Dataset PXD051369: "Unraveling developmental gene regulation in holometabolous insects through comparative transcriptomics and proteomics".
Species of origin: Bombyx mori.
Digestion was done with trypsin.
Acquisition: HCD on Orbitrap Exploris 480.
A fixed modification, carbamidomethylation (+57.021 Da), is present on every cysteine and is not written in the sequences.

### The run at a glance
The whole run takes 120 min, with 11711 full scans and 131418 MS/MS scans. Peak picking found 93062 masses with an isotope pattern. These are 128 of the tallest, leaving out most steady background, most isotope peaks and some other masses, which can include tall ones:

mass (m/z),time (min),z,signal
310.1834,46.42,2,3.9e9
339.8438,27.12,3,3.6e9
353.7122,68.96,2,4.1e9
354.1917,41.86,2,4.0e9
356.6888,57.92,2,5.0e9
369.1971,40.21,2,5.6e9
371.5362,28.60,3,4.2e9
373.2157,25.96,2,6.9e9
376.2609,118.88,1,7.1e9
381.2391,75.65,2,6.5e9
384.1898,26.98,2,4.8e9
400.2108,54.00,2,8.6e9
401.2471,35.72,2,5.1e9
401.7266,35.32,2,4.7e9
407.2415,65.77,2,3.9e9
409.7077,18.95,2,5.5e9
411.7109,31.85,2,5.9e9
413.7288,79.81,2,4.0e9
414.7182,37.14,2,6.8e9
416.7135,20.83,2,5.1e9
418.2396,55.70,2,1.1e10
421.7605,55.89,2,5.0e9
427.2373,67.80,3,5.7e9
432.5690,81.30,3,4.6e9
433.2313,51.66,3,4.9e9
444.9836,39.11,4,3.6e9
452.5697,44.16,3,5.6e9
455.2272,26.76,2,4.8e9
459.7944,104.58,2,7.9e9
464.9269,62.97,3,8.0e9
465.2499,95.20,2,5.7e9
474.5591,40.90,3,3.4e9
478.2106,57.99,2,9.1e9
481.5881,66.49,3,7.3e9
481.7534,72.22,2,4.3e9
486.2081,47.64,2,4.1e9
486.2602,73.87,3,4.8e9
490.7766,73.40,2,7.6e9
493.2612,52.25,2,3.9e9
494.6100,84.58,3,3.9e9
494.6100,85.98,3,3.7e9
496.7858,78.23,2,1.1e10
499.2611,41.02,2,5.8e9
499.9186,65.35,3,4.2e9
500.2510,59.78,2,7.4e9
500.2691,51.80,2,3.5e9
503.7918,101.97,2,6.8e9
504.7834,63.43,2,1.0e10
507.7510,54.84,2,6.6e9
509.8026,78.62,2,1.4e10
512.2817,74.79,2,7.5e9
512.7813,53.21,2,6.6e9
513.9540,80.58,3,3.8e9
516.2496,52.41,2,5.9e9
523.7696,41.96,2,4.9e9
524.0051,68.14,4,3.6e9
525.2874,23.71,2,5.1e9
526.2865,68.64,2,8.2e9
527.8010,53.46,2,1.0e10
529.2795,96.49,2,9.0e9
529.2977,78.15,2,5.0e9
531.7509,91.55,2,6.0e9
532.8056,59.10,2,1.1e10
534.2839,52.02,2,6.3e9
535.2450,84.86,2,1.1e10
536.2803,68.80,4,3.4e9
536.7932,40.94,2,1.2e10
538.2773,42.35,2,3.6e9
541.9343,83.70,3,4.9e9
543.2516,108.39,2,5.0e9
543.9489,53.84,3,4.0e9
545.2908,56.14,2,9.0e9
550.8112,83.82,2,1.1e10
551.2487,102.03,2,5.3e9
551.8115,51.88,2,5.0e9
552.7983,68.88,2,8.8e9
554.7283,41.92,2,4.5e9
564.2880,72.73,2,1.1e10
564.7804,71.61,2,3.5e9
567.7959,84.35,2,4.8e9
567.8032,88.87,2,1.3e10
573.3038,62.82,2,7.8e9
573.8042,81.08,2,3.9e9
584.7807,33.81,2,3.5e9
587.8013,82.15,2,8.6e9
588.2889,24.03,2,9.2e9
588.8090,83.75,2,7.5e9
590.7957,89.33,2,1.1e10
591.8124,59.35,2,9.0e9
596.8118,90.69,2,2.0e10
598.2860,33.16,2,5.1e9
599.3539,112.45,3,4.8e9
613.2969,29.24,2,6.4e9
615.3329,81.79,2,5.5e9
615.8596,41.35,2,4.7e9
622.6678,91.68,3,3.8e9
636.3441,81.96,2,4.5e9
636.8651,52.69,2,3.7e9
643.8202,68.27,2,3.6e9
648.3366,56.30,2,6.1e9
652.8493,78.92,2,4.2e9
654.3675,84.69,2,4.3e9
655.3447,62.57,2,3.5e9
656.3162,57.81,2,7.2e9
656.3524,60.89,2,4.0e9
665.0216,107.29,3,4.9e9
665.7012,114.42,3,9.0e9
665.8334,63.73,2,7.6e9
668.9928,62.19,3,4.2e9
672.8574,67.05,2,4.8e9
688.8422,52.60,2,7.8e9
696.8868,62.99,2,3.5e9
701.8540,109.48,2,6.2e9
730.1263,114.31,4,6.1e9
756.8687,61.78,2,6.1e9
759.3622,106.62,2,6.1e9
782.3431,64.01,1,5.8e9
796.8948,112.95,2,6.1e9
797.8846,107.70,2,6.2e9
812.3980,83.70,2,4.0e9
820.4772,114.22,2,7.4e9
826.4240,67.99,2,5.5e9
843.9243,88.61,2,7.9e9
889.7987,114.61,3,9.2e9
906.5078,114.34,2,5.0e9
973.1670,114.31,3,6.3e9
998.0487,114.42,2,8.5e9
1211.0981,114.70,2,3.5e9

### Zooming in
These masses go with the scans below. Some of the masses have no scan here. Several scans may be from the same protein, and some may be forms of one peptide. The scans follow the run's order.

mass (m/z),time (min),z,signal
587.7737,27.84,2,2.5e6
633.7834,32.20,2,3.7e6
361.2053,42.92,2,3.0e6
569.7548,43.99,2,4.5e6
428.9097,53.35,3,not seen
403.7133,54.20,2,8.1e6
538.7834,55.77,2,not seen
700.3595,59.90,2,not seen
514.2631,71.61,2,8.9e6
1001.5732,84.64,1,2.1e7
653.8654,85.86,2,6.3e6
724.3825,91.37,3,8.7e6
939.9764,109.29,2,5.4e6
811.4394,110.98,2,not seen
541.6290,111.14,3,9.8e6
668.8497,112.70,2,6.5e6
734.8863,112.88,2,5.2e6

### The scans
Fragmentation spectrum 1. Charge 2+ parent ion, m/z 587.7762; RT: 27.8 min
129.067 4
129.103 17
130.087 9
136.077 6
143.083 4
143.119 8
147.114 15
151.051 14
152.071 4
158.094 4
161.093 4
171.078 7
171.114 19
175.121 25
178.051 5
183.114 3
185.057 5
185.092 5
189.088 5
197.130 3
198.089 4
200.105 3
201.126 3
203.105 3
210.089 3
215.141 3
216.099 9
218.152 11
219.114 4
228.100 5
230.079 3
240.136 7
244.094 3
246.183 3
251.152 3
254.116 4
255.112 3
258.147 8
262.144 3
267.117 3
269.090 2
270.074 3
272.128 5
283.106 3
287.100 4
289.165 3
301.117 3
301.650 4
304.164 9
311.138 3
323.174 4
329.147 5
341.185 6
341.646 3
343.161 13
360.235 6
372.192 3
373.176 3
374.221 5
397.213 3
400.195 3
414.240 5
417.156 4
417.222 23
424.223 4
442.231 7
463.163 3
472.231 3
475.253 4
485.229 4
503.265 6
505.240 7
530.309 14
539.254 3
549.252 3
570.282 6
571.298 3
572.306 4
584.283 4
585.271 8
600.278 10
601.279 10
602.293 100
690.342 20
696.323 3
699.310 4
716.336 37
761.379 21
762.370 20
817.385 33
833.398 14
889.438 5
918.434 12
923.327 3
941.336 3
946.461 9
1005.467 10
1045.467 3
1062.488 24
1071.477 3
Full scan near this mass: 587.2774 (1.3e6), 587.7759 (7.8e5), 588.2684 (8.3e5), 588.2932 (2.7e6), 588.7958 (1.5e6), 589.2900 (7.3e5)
Candidate peptides: {"NNGQACIGANR": "99%"}
Peak assignments:
- y(1) +R, 175.12
- y(2) +N, 289.17
- y(4) +GA, 417.22
- y(5) +I, 530.31
- y(6) +C, 690.34
- y(7) +A, 761.38
- y(8) +Q, 889.44
- y(9) +G, 946.46
- y(1)-NH3, 158.09
- y(4)-NH3, 400.20
- b(3)-NH3, 269.09
Another precursor seems to contribute: LGSTTNPSNER (2+, m/z 588.29): b(2) 171.11, b(3) 258.15, y(2) 304.16, y(4) 505.24, y(5) 602.29, y(6) 716.34, y(7) 817.39, y(8) 918.43, y(9) 1005.47, y(10) 1062.49

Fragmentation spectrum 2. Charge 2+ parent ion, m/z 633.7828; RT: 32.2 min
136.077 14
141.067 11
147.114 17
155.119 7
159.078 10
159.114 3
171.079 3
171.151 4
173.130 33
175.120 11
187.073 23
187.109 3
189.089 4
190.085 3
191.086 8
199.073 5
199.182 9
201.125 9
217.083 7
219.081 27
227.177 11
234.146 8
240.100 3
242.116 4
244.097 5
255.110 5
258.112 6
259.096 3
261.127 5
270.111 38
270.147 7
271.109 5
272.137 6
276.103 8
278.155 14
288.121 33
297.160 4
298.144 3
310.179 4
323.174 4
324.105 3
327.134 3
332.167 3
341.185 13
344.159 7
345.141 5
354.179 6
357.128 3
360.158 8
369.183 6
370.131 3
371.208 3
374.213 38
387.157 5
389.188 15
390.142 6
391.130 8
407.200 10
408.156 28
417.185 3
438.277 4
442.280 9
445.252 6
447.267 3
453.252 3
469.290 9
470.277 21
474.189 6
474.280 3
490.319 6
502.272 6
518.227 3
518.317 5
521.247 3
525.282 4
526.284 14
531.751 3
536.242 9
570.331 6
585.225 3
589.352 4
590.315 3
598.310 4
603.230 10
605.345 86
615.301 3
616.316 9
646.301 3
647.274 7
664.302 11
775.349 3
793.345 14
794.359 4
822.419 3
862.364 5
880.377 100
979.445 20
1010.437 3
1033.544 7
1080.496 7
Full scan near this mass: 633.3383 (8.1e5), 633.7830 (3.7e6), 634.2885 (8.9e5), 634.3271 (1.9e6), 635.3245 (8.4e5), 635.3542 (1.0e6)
Candidate peptides: {"ADTVSEQEEMK": "99%"}
Peak assignments:
- y(1) +K, 147.11
- y(2) +M, 278.16
- y(3) +E, 407.20
- y(4) +E, 536.24
- y(5) +Q, 664.30
- y(6) +E, 793.35
- y(7) +S, 880.38
- y(8) +V, 979.45
- y(9) +T, 1080.50
- b(2) +AD, 187.07
- b(3) +T, 288.12
- y(2)-NH3, 261.13
- y(3)-H2O, 389.19
- y(4)-H2O, 518.23
- y(5)-NH3, 647.27
- y(7)-H2O, 862.36
- y(9)-H2O++, 531.75
- b(3)-H2O, 270.11
- b(4)-H2O, 369.18
- a(2), 159.08
- internal-SEQ-H2O, 327.13
- internal-SEQ, 345.14
- internal-SEQE, 474.19

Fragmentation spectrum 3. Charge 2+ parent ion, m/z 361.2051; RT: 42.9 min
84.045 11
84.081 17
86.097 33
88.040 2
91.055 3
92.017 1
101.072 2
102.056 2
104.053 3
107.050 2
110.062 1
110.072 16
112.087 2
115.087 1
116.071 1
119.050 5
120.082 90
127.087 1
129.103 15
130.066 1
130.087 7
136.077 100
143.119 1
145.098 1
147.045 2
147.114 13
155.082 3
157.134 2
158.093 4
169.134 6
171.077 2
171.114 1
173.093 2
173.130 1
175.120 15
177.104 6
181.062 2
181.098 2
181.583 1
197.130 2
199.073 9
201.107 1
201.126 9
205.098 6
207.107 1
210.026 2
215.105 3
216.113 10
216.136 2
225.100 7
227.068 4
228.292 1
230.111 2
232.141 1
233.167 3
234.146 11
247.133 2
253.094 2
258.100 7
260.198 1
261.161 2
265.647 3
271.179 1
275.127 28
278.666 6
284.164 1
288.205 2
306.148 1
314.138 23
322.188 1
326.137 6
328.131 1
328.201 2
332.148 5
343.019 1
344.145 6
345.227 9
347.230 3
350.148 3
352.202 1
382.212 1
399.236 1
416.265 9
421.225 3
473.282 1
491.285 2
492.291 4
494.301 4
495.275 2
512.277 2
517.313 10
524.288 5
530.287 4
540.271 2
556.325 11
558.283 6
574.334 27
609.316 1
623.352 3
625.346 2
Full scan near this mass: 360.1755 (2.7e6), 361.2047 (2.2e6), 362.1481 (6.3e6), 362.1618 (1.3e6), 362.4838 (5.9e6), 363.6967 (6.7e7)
Candidate peptides: {"FGTAGLR": "99%"}
Peak assignments:
- y(1) +R, 175.12
- y(2) +L, 288.21
- y(3) +G, 345.23
- y(4) +A, 416.27
- y(5) +T, 517.31
- y(6) +G, 574.33
- b(2) +FG, 205.10
- b(3) +T, 306.15
- y(1)-NH3, 158.09
- y(2)-NH3, 271.18
- y(3)-NH3, 328.20
- y(4)-NH3, 399.24
- y(6)-H2O, 556.33
- y(6)-H2O++, 278.67
- a(2), 177.10
- precursor-H2O++, 352.20
- imm L/I, 86.10
- imm R-NH3, 112.09
- imm F, 120.08

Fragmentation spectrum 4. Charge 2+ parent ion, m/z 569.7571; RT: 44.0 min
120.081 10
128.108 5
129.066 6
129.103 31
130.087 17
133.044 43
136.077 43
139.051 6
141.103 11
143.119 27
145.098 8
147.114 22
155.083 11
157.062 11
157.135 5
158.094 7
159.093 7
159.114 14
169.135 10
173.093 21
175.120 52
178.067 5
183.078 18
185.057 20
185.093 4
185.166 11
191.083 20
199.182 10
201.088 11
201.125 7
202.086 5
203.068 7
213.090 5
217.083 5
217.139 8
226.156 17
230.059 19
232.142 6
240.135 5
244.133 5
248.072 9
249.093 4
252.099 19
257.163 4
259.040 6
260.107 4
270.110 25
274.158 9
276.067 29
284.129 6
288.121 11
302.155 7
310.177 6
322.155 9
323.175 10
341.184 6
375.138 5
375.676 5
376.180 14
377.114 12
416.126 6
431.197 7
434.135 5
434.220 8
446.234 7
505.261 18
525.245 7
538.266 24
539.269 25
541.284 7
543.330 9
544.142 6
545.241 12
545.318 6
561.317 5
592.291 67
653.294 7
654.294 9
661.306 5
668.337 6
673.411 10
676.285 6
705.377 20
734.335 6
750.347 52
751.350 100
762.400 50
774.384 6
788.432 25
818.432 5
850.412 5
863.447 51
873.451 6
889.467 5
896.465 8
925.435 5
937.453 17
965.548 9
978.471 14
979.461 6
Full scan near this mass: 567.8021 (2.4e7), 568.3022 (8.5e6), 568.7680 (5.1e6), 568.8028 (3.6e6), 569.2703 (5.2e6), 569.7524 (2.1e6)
Candidate peptides: {"CDTGLSACVR": "99%"}
Peak assignments:
- y(1) +R, 175.12
- y(3) +CV, 434.22
- y(4) +A, 505.26
- y(5) +S, 592.29
- y(6) +L, 705.38
- y(7) +G, 762.40
- y(8) +T, 863.45
- y(9) +D, 978.47
- b(2) +CD, 276.07
- b(3) +T, 377.11
- b(4) +G, 434.14
- y(1)-NH3, 158.09
- y(2)-NH3, 257.16
- b(4)-H2O, 416.13
- a(1), 133.04
- a(2), 248.07
Another precursor seems to contribute: EASVPDAYER (2+, m/z 568.77): b(2) 201.09, b(3) 288.12, y(4) 538.27, y(5) 653.29, y(6) 750.35

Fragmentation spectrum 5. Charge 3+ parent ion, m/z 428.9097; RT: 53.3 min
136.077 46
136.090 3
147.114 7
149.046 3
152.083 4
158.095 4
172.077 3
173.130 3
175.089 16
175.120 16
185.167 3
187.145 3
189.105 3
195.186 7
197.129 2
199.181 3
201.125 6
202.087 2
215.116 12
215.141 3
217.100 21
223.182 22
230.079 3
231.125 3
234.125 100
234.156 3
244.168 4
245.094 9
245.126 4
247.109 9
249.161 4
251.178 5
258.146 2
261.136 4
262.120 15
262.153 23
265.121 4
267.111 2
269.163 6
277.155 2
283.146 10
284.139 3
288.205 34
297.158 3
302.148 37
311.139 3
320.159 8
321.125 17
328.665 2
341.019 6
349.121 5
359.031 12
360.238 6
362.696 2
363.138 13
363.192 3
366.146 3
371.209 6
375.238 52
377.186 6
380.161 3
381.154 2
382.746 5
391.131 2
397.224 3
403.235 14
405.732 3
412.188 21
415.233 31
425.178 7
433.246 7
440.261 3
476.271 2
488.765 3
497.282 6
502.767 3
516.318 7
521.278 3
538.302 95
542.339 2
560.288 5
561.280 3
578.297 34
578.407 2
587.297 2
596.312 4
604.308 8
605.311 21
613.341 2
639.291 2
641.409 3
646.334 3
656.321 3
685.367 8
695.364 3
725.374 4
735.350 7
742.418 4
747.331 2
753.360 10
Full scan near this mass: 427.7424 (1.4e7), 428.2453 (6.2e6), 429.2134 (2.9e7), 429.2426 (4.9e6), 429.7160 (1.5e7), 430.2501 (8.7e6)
Candidate peptides: {"FKHENIIDIR": "90%"}
Peak assignments:
- y(1) +R, 175.12
- y(2) +I, 288.21
- y(3) +D, 403.24
- y(4) +I, 516.32
- b(5), 656.32
- b(5)++, 328.67
- y(1)-NH3, 158.10
- b(5)-NH3, 639.29

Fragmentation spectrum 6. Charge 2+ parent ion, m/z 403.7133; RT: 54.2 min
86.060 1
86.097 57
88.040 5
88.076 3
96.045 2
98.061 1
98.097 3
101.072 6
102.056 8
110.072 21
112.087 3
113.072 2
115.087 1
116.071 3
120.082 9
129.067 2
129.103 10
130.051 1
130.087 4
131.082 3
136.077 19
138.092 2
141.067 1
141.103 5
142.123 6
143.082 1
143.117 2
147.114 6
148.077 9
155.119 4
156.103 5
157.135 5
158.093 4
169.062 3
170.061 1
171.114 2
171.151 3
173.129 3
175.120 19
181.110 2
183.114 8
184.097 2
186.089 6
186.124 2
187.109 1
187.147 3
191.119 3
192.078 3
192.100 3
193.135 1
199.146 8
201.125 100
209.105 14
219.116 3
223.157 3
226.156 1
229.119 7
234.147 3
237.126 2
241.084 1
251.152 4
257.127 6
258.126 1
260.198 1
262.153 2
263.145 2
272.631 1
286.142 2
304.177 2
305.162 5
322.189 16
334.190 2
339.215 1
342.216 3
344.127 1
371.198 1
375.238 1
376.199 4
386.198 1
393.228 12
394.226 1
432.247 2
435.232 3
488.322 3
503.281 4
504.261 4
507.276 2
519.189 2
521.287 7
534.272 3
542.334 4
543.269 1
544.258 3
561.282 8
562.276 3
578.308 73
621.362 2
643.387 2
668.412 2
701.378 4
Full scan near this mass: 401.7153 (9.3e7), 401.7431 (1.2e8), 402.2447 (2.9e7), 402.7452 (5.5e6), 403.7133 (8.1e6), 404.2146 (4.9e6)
Candidate peptides: {"DLGQAFR": "99%"}
Peak assignments:
- y(1) +R, 175.12
- y(2) +F, 322.19
- y(3) +A, 393.23
- y(4) +Q, 521.29
- y(5) +G, 578.31
- b(2) +DL, 229.12
- b(3) +G, 286.14
- y(1)-NH3, 158.09
- y(2)-H2O, 304.18
- y(2)-NH3, 305.16
- y(3)-NH3, 376.20
- y(4)-NH3, 504.26
- y(5)-NH3, 561.28
- a(1), 88.04
- a(2), 201.13
- internal-LG-CO, 143.12
- internal-LG, 171.11
- internal-GQ, 186.09
- internal-AF-CO, 191.12
- internal-AF, 219.12
- internal-GQA, 257.13
- imm L/I, 86.10
- imm Q, 101.07
- imm R-NH3, 112.09
- imm F, 120.08

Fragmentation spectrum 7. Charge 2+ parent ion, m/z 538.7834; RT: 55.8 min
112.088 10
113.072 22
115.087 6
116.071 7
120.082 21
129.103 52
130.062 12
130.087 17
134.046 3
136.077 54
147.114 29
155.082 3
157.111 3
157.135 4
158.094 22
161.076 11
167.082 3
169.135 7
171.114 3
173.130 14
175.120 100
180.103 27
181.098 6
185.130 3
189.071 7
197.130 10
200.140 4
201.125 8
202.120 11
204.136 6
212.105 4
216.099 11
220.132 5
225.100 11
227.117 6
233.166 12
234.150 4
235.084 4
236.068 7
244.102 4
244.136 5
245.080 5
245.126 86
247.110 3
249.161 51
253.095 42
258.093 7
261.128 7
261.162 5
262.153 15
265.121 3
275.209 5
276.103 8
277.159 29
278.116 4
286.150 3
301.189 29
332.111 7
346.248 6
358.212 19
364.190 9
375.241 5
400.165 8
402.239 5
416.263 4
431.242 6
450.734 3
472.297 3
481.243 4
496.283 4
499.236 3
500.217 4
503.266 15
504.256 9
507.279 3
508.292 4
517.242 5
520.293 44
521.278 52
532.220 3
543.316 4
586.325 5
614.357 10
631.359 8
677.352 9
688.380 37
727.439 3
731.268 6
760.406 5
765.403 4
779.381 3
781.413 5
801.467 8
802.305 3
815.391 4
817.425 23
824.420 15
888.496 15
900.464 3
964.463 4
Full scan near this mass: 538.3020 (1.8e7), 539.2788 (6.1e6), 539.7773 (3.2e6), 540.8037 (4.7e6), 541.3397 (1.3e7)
Candidate peptides: {"GMSLGSQLQR": "99%"}
Peak assignments:
- y(1) +R, 175.12
- y(3) +LQ, 416.26
- y(5) +SQ, 631.36
- y(6) +G, 688.38
- y(7) +L, 801.47
- y(8) +S, 888.50
- b(2) +GM, 189.07
- b(3) +S, 276.10
- y(1)-H2O, 157.11
- y(1)-NH3, 158.09
- y(2)-NH3, 286.15
- b(3)-H2O, 258.09
- a(2), 161.08
- imm R-NH3, 112.09
Another precursor seems to contribute: IM(ox)GPNFTPGK (2+, m/z 539.28): y(1) 147.11, y(2) 204.14, b(2) 261.13, y(3) 301.19, y(4) 402.24, y(7) 760.41, y(8) 817.43, y(9) 964.46

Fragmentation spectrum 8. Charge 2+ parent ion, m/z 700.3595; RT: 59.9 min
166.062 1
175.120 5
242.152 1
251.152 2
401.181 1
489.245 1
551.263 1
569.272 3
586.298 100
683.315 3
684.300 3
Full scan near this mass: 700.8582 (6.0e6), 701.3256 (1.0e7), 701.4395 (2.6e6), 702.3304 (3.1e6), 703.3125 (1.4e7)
Candidate peptides: {"IHIYGYSQAYGK": "60%"}
Peak assignments:
- b(2) +IH, 251.15

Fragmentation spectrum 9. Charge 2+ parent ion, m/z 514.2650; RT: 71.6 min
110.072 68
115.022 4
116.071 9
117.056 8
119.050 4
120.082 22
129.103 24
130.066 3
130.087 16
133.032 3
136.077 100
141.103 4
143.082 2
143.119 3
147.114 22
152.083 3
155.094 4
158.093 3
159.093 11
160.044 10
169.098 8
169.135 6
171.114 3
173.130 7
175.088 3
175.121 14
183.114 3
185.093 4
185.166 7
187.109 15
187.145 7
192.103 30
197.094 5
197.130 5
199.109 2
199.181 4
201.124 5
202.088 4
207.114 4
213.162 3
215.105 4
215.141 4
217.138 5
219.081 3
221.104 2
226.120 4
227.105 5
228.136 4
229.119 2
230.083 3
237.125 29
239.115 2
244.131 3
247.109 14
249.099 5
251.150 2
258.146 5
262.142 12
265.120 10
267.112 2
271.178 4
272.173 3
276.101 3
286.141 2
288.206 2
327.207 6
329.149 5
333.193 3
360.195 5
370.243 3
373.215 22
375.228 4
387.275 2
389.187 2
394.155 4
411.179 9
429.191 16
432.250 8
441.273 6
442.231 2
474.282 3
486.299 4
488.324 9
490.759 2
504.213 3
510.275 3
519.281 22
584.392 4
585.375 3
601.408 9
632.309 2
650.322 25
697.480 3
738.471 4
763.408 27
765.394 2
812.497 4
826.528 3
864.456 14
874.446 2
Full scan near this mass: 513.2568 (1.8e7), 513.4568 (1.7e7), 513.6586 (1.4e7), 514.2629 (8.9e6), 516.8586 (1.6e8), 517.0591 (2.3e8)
Candidate peptides: {"YTLMSGLDK": "99%"}
Peak assignments:
- y(1) +K, 147.11
- y(2) +D, 262.14
- y(3) +L, 375.23
- y(4) +G, 432.25
- y(5) +S, 519.28
- y(6) +M, 650.32
- y(7) +L, 763.41
- y(8) +T, 864.46
- b(2) +YT, 265.12
- y(1)-H2O, 129.10
- y(1)-NH3, 130.09
- y(2)-H2O, 244.13
- y(6)-H2O, 632.31
- b(2)-H2O, 247.11
- b(3)-H2O, 360.20
- a(2), 237.13
- internal-SGL, 258.15
- internal-MSG, 276.10
- internal-GLD, 286.14
- internal-LMSG, 389.19
- imm Y, 136.08

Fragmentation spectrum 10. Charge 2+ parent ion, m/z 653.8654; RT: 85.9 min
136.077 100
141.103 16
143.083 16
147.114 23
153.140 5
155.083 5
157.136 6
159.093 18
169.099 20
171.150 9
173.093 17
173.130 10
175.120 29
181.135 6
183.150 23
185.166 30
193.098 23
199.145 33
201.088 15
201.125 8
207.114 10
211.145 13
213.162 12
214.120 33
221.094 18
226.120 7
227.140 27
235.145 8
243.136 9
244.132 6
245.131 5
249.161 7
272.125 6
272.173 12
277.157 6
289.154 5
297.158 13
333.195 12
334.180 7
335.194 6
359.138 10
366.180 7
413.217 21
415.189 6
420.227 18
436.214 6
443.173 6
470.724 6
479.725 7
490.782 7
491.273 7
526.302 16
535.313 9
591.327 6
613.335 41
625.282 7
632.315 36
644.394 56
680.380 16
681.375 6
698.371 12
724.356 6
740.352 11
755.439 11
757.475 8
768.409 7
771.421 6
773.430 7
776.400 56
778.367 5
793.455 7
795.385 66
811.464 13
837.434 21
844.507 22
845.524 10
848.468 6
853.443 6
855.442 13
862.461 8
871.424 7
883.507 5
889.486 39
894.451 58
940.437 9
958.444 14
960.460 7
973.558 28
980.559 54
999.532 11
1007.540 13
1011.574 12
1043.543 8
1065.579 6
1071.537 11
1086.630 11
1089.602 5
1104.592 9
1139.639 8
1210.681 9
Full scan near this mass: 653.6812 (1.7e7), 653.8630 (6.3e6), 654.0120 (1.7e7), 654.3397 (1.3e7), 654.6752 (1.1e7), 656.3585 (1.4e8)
Candidate peptides: {"GYLESLPFKPR": "99%"}
Peak assignments:
- y(1) +R, 175.12
- y(2) +P, 272.17
- y(5) +PFK, 644.39
- y(6) +L, 757.48
- y(7) +S, 844.51
- y(8) +E, 973.56
- y(9) +L, 1086.63
- b(2) +GY, 221.09
- b(3) +L, 334.18
- y(9)-NH3++, 535.31
- a(2), 193.10
- imm Y, 136.08

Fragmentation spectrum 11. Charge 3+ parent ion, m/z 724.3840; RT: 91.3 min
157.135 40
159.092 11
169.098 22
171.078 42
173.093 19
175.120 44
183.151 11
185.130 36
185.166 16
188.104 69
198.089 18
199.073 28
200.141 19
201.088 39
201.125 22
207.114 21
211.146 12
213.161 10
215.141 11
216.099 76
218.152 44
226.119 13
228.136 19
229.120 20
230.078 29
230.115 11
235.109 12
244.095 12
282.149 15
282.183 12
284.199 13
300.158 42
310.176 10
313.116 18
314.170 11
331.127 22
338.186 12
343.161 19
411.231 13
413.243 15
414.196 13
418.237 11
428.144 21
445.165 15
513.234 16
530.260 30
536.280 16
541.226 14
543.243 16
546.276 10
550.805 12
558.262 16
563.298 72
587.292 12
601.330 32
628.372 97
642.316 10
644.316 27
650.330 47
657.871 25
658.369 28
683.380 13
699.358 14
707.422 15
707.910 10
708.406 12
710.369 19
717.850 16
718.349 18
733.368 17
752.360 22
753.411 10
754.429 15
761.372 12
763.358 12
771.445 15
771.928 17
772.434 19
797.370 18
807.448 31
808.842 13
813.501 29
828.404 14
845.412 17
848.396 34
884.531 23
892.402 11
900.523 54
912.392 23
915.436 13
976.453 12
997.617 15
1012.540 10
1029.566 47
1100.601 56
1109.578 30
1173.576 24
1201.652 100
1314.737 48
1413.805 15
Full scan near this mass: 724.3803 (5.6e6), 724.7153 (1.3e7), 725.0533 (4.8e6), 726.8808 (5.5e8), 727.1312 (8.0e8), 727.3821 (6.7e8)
Candidate peptides: {"NTDNLAEVITAESGKPLAEAK": "99%"}
Peak assignments:
- y(2) +AK, 218.15
- y(4) +AE, 418.24
- y(6) +PL, 628.37
- y(9) +SGK, 900.52
- y(10) +E, 1029.57
- y(11) +A, 1100.60
- y(11)++, 550.81
- y(12) +T, 1201.65
- y(12)++, 601.33
- y(13) +I, 1314.74
- y(13)++, 657.87
- y(14) +V, 1413.81
- y(15)++ +E, 771.93
- y(16)++ +A, 807.45
- b(2) +NT, 216.10
- b(3) +D, 331.13
- b(5) +NL, 558.26
- y(2)-H2O, 200.14
- y(2)-NH3, 201.13
- y(10)-NH3, 1012.54
- b(2)-H2O, 198.09
- b(2)-NH3, 199.07
- b(3)-H2O, 313.12
- b(4)-NH3, 428.14
- b(5)-NH3, 541.23
- a(2), 188.10
- a(5), 530.26
- internal-AEV-H2O, 282.15
- internal-PLA, 282.18
- internal-AEV, 300.16
- internal-DNL, 343.16
- internal-LAEV, 413.24
- y(13)++ isotope, 658.37
- y(15)++ isotope, 772.43
Another precursor seems to contribute: KISNVQTIIPALEM(ox)ANQQR (3+, m/z 724.06): y(1) 175.12, y(6) 763.36, b(7) 771.45, b(8) 884.53, y(7) 892.40, b(9) 997.62, y(10) 1173.58

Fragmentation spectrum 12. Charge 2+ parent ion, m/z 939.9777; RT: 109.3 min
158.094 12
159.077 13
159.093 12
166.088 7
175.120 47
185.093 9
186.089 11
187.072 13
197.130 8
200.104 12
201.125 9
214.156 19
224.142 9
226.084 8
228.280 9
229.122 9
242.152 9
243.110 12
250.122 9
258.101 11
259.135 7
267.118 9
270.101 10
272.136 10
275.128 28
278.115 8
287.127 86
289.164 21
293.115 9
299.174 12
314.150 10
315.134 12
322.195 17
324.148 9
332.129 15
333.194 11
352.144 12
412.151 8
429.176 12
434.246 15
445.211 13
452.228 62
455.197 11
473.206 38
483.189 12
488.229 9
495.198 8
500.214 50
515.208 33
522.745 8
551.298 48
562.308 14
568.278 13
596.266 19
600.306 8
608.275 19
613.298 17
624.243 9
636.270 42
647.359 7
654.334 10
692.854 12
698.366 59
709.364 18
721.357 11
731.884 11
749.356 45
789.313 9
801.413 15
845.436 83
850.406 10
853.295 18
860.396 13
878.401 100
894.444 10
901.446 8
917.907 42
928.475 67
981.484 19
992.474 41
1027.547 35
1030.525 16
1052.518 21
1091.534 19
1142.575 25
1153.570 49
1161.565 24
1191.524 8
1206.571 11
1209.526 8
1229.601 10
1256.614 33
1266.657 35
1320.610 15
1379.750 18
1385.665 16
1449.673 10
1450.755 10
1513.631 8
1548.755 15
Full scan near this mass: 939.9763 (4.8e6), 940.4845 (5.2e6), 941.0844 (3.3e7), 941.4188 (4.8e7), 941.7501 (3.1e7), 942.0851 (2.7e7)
Candidate peptides: {"DAQNALLTASNAFQTWK": "99%"}
Peak assignments:
- y(2) +WK, 333.19
- y(3) +T, 434.25
- y(4) +Q, 562.31
- y(5) +F, 709.36
- y(7) +NA, 894.44
- y(8) +S, 981.48
- y(9) +A, 1052.52
- y(10) +T, 1153.57
- y(11) +L, 1266.66
- y(12) +L, 1379.75
- y(13) +A, 1450.76
- b(2) +DA, 187.07
- b(3) +Q, 315.13
- b(4) +N, 429.18
- b(5) +A, 500.21
- b(6) +L, 613.30
- y(10)-H2O++, 568.28
- b(4)-NH3, 412.15
- b(5)-NH3, 483.19
- b(6)-NH3, 596.27
- a(2), 159.08
- internal-NAL, 299.17
- internal-AQN, 314.15
- imm W, 159.09

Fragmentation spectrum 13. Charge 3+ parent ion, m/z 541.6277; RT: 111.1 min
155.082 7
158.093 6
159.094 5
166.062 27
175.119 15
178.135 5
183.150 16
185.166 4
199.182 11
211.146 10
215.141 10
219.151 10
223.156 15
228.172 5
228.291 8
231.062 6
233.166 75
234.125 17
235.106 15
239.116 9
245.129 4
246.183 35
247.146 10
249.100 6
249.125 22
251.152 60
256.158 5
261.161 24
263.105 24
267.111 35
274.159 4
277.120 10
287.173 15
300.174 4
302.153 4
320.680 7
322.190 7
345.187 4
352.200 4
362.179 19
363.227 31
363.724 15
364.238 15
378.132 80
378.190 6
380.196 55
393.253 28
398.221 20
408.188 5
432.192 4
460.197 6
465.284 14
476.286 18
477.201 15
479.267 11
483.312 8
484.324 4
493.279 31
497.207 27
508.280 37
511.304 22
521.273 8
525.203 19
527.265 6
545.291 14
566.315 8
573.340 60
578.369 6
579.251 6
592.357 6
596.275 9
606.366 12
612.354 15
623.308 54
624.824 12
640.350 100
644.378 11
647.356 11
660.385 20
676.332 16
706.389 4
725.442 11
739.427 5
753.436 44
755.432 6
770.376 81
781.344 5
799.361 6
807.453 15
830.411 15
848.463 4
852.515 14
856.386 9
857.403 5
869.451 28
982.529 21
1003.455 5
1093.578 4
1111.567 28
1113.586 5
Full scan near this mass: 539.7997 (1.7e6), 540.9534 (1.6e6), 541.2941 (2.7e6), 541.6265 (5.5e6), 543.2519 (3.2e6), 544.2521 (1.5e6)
Candidate peptides: {"FLIHEIVFDDFVK via the M+1 peak": "99%"}
Peak assignments:
- y(2) +VK, 246.18
- y(3) +F, 393.25
- y(4) +D, 508.28
- y(5) +D, 623.31
- y(6) +F, 770.38
- y(7) +V, 869.45
- y(8) +I, 982.53
- y(9) +E, 1111.57
- y(10)++ +H, 624.82
- b(2) +FL, 261.16
- b(4) +IH, 511.30
- b(4)++, 256.16
- b(5) +E, 640.35
- b(5)++, 320.68
- b(6) +I, 753.44
- b(7) +V, 852.52
- y(2)-H2O, 228.17
- y(9)-H2O, 1093.58
- b(4)-H2O++, 247.15
- a(2), 233.17
- a(4), 483.31
- a(5), 612.35
- a(6), 725.44
- internal-LIH, 364.24
- internal-FDD, 378.13
- internal-IHE, 380.20
- internal-VFDD, 477.20
- internal-HEIV, 479.27
- internal-LIHE, 493.28
- internal-FDDF, 525.20

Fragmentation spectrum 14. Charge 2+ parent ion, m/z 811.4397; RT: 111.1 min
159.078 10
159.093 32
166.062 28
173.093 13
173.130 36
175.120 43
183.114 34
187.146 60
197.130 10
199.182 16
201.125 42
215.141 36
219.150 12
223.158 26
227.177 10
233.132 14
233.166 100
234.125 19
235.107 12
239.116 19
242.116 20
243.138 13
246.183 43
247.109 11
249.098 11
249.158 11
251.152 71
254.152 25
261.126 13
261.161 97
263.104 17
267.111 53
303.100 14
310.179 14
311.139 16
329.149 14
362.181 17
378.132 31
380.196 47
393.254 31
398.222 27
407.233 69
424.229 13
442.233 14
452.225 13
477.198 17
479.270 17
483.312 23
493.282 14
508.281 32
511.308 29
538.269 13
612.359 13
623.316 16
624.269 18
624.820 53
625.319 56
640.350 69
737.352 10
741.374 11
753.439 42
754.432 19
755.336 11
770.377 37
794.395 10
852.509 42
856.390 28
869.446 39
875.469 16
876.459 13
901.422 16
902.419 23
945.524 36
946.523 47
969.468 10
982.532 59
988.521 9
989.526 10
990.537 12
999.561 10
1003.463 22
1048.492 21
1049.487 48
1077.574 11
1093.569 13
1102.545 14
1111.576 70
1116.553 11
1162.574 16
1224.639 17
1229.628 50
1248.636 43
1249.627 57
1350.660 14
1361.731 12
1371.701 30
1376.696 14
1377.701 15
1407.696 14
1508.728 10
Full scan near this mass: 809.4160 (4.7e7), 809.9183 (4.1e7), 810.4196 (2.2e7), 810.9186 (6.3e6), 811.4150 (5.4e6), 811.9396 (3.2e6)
Candidate peptides: {"FLIHEIVFDDFVK": "99%"}
Peak assignments:
- y(2) +VK, 246.18
- y(3) +F, 393.25
- y(4) +D, 508.28
- y(5) +D, 623.32
- y(6) +F, 770.38
- y(7) +V, 869.45
- y(8) +I, 982.53
- y(9) +E, 1111.58
- y(10) +H, 1248.64
- y(10)++, 624.82
- y(11) +I, 1361.73
- b(2) +FL, 261.16
- b(4) +IH, 511.31
- b(5) +E, 640.35
- b(6) +I, 753.44
- b(7) +V, 852.51
- b(8) +F, 999.56
- b(10) +DD, 1229.63
- b(11) +F, 1376.70
- y(9)-H2O, 1093.57
- a(2), 233.17
- a(4), 483.31
- a(5), 612.36
- internal-FDD, 378.13
- internal-IHE, 380.20
- internal-VFDD, 477.20
- internal-LIHE, 493.28
- y(10)++ isotope, 625.32
- b(11) isotope, 1377.70
Another precursor seems to contribute: ISATSIFFESMPYK (2+, m/z 810.91): b(2) 201.13, y(2) 310.18, y(3) 407.23, y(4) 538.27, y(7) 901.42, y(8) 1048.49

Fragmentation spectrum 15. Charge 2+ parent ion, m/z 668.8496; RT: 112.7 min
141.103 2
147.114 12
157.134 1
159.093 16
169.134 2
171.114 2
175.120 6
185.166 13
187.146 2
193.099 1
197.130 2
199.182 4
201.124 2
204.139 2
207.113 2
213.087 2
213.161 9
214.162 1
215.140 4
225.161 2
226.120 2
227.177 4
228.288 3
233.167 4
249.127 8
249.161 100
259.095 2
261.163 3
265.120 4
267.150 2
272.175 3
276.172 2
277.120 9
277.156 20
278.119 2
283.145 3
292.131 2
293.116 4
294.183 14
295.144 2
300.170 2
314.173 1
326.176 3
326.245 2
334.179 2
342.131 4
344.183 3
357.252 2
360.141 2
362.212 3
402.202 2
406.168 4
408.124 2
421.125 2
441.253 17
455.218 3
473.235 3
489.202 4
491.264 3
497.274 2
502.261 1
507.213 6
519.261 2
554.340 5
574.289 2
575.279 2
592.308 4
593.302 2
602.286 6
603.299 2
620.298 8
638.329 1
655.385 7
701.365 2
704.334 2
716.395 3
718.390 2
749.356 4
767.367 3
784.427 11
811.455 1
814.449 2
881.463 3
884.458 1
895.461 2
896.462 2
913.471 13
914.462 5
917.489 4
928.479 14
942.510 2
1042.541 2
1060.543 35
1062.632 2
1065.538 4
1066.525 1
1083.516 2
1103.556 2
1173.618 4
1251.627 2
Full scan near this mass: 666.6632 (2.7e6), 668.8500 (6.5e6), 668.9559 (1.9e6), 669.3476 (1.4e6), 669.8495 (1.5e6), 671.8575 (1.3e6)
Candidate peptides: {"YIFEETLFFK": "99%"}
Peak assignments:
- y(1) +K, 147.11
- y(2) +F, 294.18
- y(3) +F, 441.25
- y(4) +L, 554.34
- y(5) +T, 655.39
- y(6) +E, 784.43
- y(7) +E, 913.47
- y(8) +F, 1060.54
- y(9) +I, 1173.62
- b(2) +YI, 277.16
- y(2)-H2O, 276.17
- y(7)-H2O, 895.46
- a(2), 249.16
- internal-TL-CO, 187.15
- internal-TL-H2O, 197.13
- internal-TL, 215.14
- internal-IF-CO, 233.17
- internal-FE-CO, 249.13
- internal-EE, 259.10
- internal-IF, 261.16
- internal-FF-CO, 267.15
- internal-FE, 277.12
- internal-FF, 295.14
- internal-ETL-H2O, 326.18
- internal-EET-H2O, 342.13
- internal-ETL, 344.18
- internal-EET, 360.14
- internal-TLF, 362.21
- internal-FEET, 507.21
- y(7)-H2O isotope, 896.46

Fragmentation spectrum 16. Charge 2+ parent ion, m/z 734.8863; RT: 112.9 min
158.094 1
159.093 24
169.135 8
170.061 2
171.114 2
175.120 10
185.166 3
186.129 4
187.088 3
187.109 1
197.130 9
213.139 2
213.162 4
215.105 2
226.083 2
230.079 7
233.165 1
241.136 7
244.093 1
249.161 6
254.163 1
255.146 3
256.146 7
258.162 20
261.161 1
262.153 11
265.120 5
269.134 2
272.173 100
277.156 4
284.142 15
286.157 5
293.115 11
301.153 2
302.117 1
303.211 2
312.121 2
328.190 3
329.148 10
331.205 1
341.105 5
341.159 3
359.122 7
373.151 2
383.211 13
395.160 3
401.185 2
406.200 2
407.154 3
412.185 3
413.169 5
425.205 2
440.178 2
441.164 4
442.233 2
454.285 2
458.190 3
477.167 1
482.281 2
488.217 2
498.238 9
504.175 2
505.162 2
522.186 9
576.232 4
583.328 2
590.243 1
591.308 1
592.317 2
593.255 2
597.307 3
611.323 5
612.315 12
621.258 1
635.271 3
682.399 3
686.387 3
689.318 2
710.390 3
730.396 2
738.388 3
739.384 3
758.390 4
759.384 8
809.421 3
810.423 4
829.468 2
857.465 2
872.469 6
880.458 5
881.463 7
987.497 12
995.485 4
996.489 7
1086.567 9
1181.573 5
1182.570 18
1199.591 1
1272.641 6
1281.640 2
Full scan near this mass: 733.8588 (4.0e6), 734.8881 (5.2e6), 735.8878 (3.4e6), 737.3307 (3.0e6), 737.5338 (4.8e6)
Candidate peptides: {"VPWVDLFPGADPR": "99%"}
Peak assignments:
- y(1) +R, 175.12
- y(2) +P, 272.17
- y(6), 612.32
- y(7) +F, 759.38
- y(8) +L, 872.47
- y(9) +D, 987.50
- y(10) +V, 1086.57
- y(11) +W, 1272.64
- b(2) +VP, 197.13
- b(3) +W, 383.21
- b(4) +V, 482.28
- b(5) +D, 597.31
- b(6) +L, 710.39
- b(7) +F, 857.47
- y(1)-NH3, 158.09
- y(2)-H2O, 254.16
- y(2)-NH3, 255.15
- y(5)-NH3, 498.24
- a(2), 169.14
- a(4), 454.29
- a(6), 682.40
- a(7), 829.47
- internal-VD-CO, 187.11
- internal-VD, 215.11
- internal-LF-CO, 233.17
- internal-GAD, 244.09
- internal-PW-CO, 256.15
- internal-WV-CO, 258.16
- internal-LF, 261.16
- internal-PW, 284.14
- internal-WV, 286.16
- internal-VDL, 328.19
- internal-WVD, 401.19
- internal-PWVDL, 611.32
- internal-PWVDLF, 758.39
- imm W, 159.09

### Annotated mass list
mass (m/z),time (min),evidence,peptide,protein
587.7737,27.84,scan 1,NNGQACIGANR,"Succinate-semialdehyde dehydrogenase, mitochondrial (A0A8R1WP59)"
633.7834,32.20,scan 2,ADTVSEQEEMK,Phosphoglucomutase-2 (A0A8R2AMJ2)
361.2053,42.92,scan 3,FGTAGLR,Phosphoglucomutase-2 (A0A8R2AMJ2)
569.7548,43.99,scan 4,CDTGLSACVR,Phosphoglucomutase-2 (A0A8R2AMJ2)
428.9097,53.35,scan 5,FKHENIIDIR,ERK
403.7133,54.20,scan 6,DLGQAFR,"Succinate-semialdehyde dehydrogenase, mitochondrial (A0A8R1WP59)"
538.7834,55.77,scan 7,GMSLGSQLQR,Phosphoglucomutase-2 (A0A8R2AMJ2)
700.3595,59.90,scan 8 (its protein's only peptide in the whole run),IHIYGYSQAYGK (uncertain),"Phosphohistidine phosphatase (Q2F5N5), if the peptide is right (rests on one peptide)"
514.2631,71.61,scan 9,YTLMSGLDK,"Succinate-semialdehyde dehydrogenase, mitochondrial (A0A8R1WP59)"
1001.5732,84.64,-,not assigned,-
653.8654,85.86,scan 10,GYLESLPFKPR,ERK
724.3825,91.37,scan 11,NTDNLAEVITAESGKPLAEAK,"Succinate-semialdehyde dehydrogenase, mitochondrial (A0A8R1WP59)"
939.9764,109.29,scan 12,DAQNALLTASNAFQTWK,"Succinate-semialdehyde dehydrogenase, mitochondrial (A0A8R1WP59)"
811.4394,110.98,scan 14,FLIHEIVFDDFVK,"Succinate-semialdehyde dehydrogenase, mitochondrial (A0A8R1WP59)"
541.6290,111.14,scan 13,FLIHEIVFDDFVK via the M+1 peak,"Succinate-semialdehyde dehydrogenase, mitochondrial (A0A8R1WP59)"
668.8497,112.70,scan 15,YIFEETLFFK,ERK
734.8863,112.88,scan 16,VPWVDLFPGADPR,ERK

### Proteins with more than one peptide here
- Scans 1, 6, 9, 11, 12, 13 and 14: 6 peptides of Succinate-semialdehyde dehydrogenase, mitochondrial (A0A8R1WP59). These scans cover residues 73-89, 110-130, 311-334, 451-457 and 506-514 of its 514 residues.
- Scans 2, 3, 4 and 7: 4 peptides of Phosphoglucomutase-2 (A0A8R2AMJ2). These scans cover residues 53-59, 449-458, 549-558 and 576-586 of its 610 residues.
- Scans 5, 10, 15 and 16: 4 peptides of Mitogen-activated protein kinase (ERK, Q3C2L4). These scans cover residues 81-90, 265-288 and 349-358 of its 364 residues.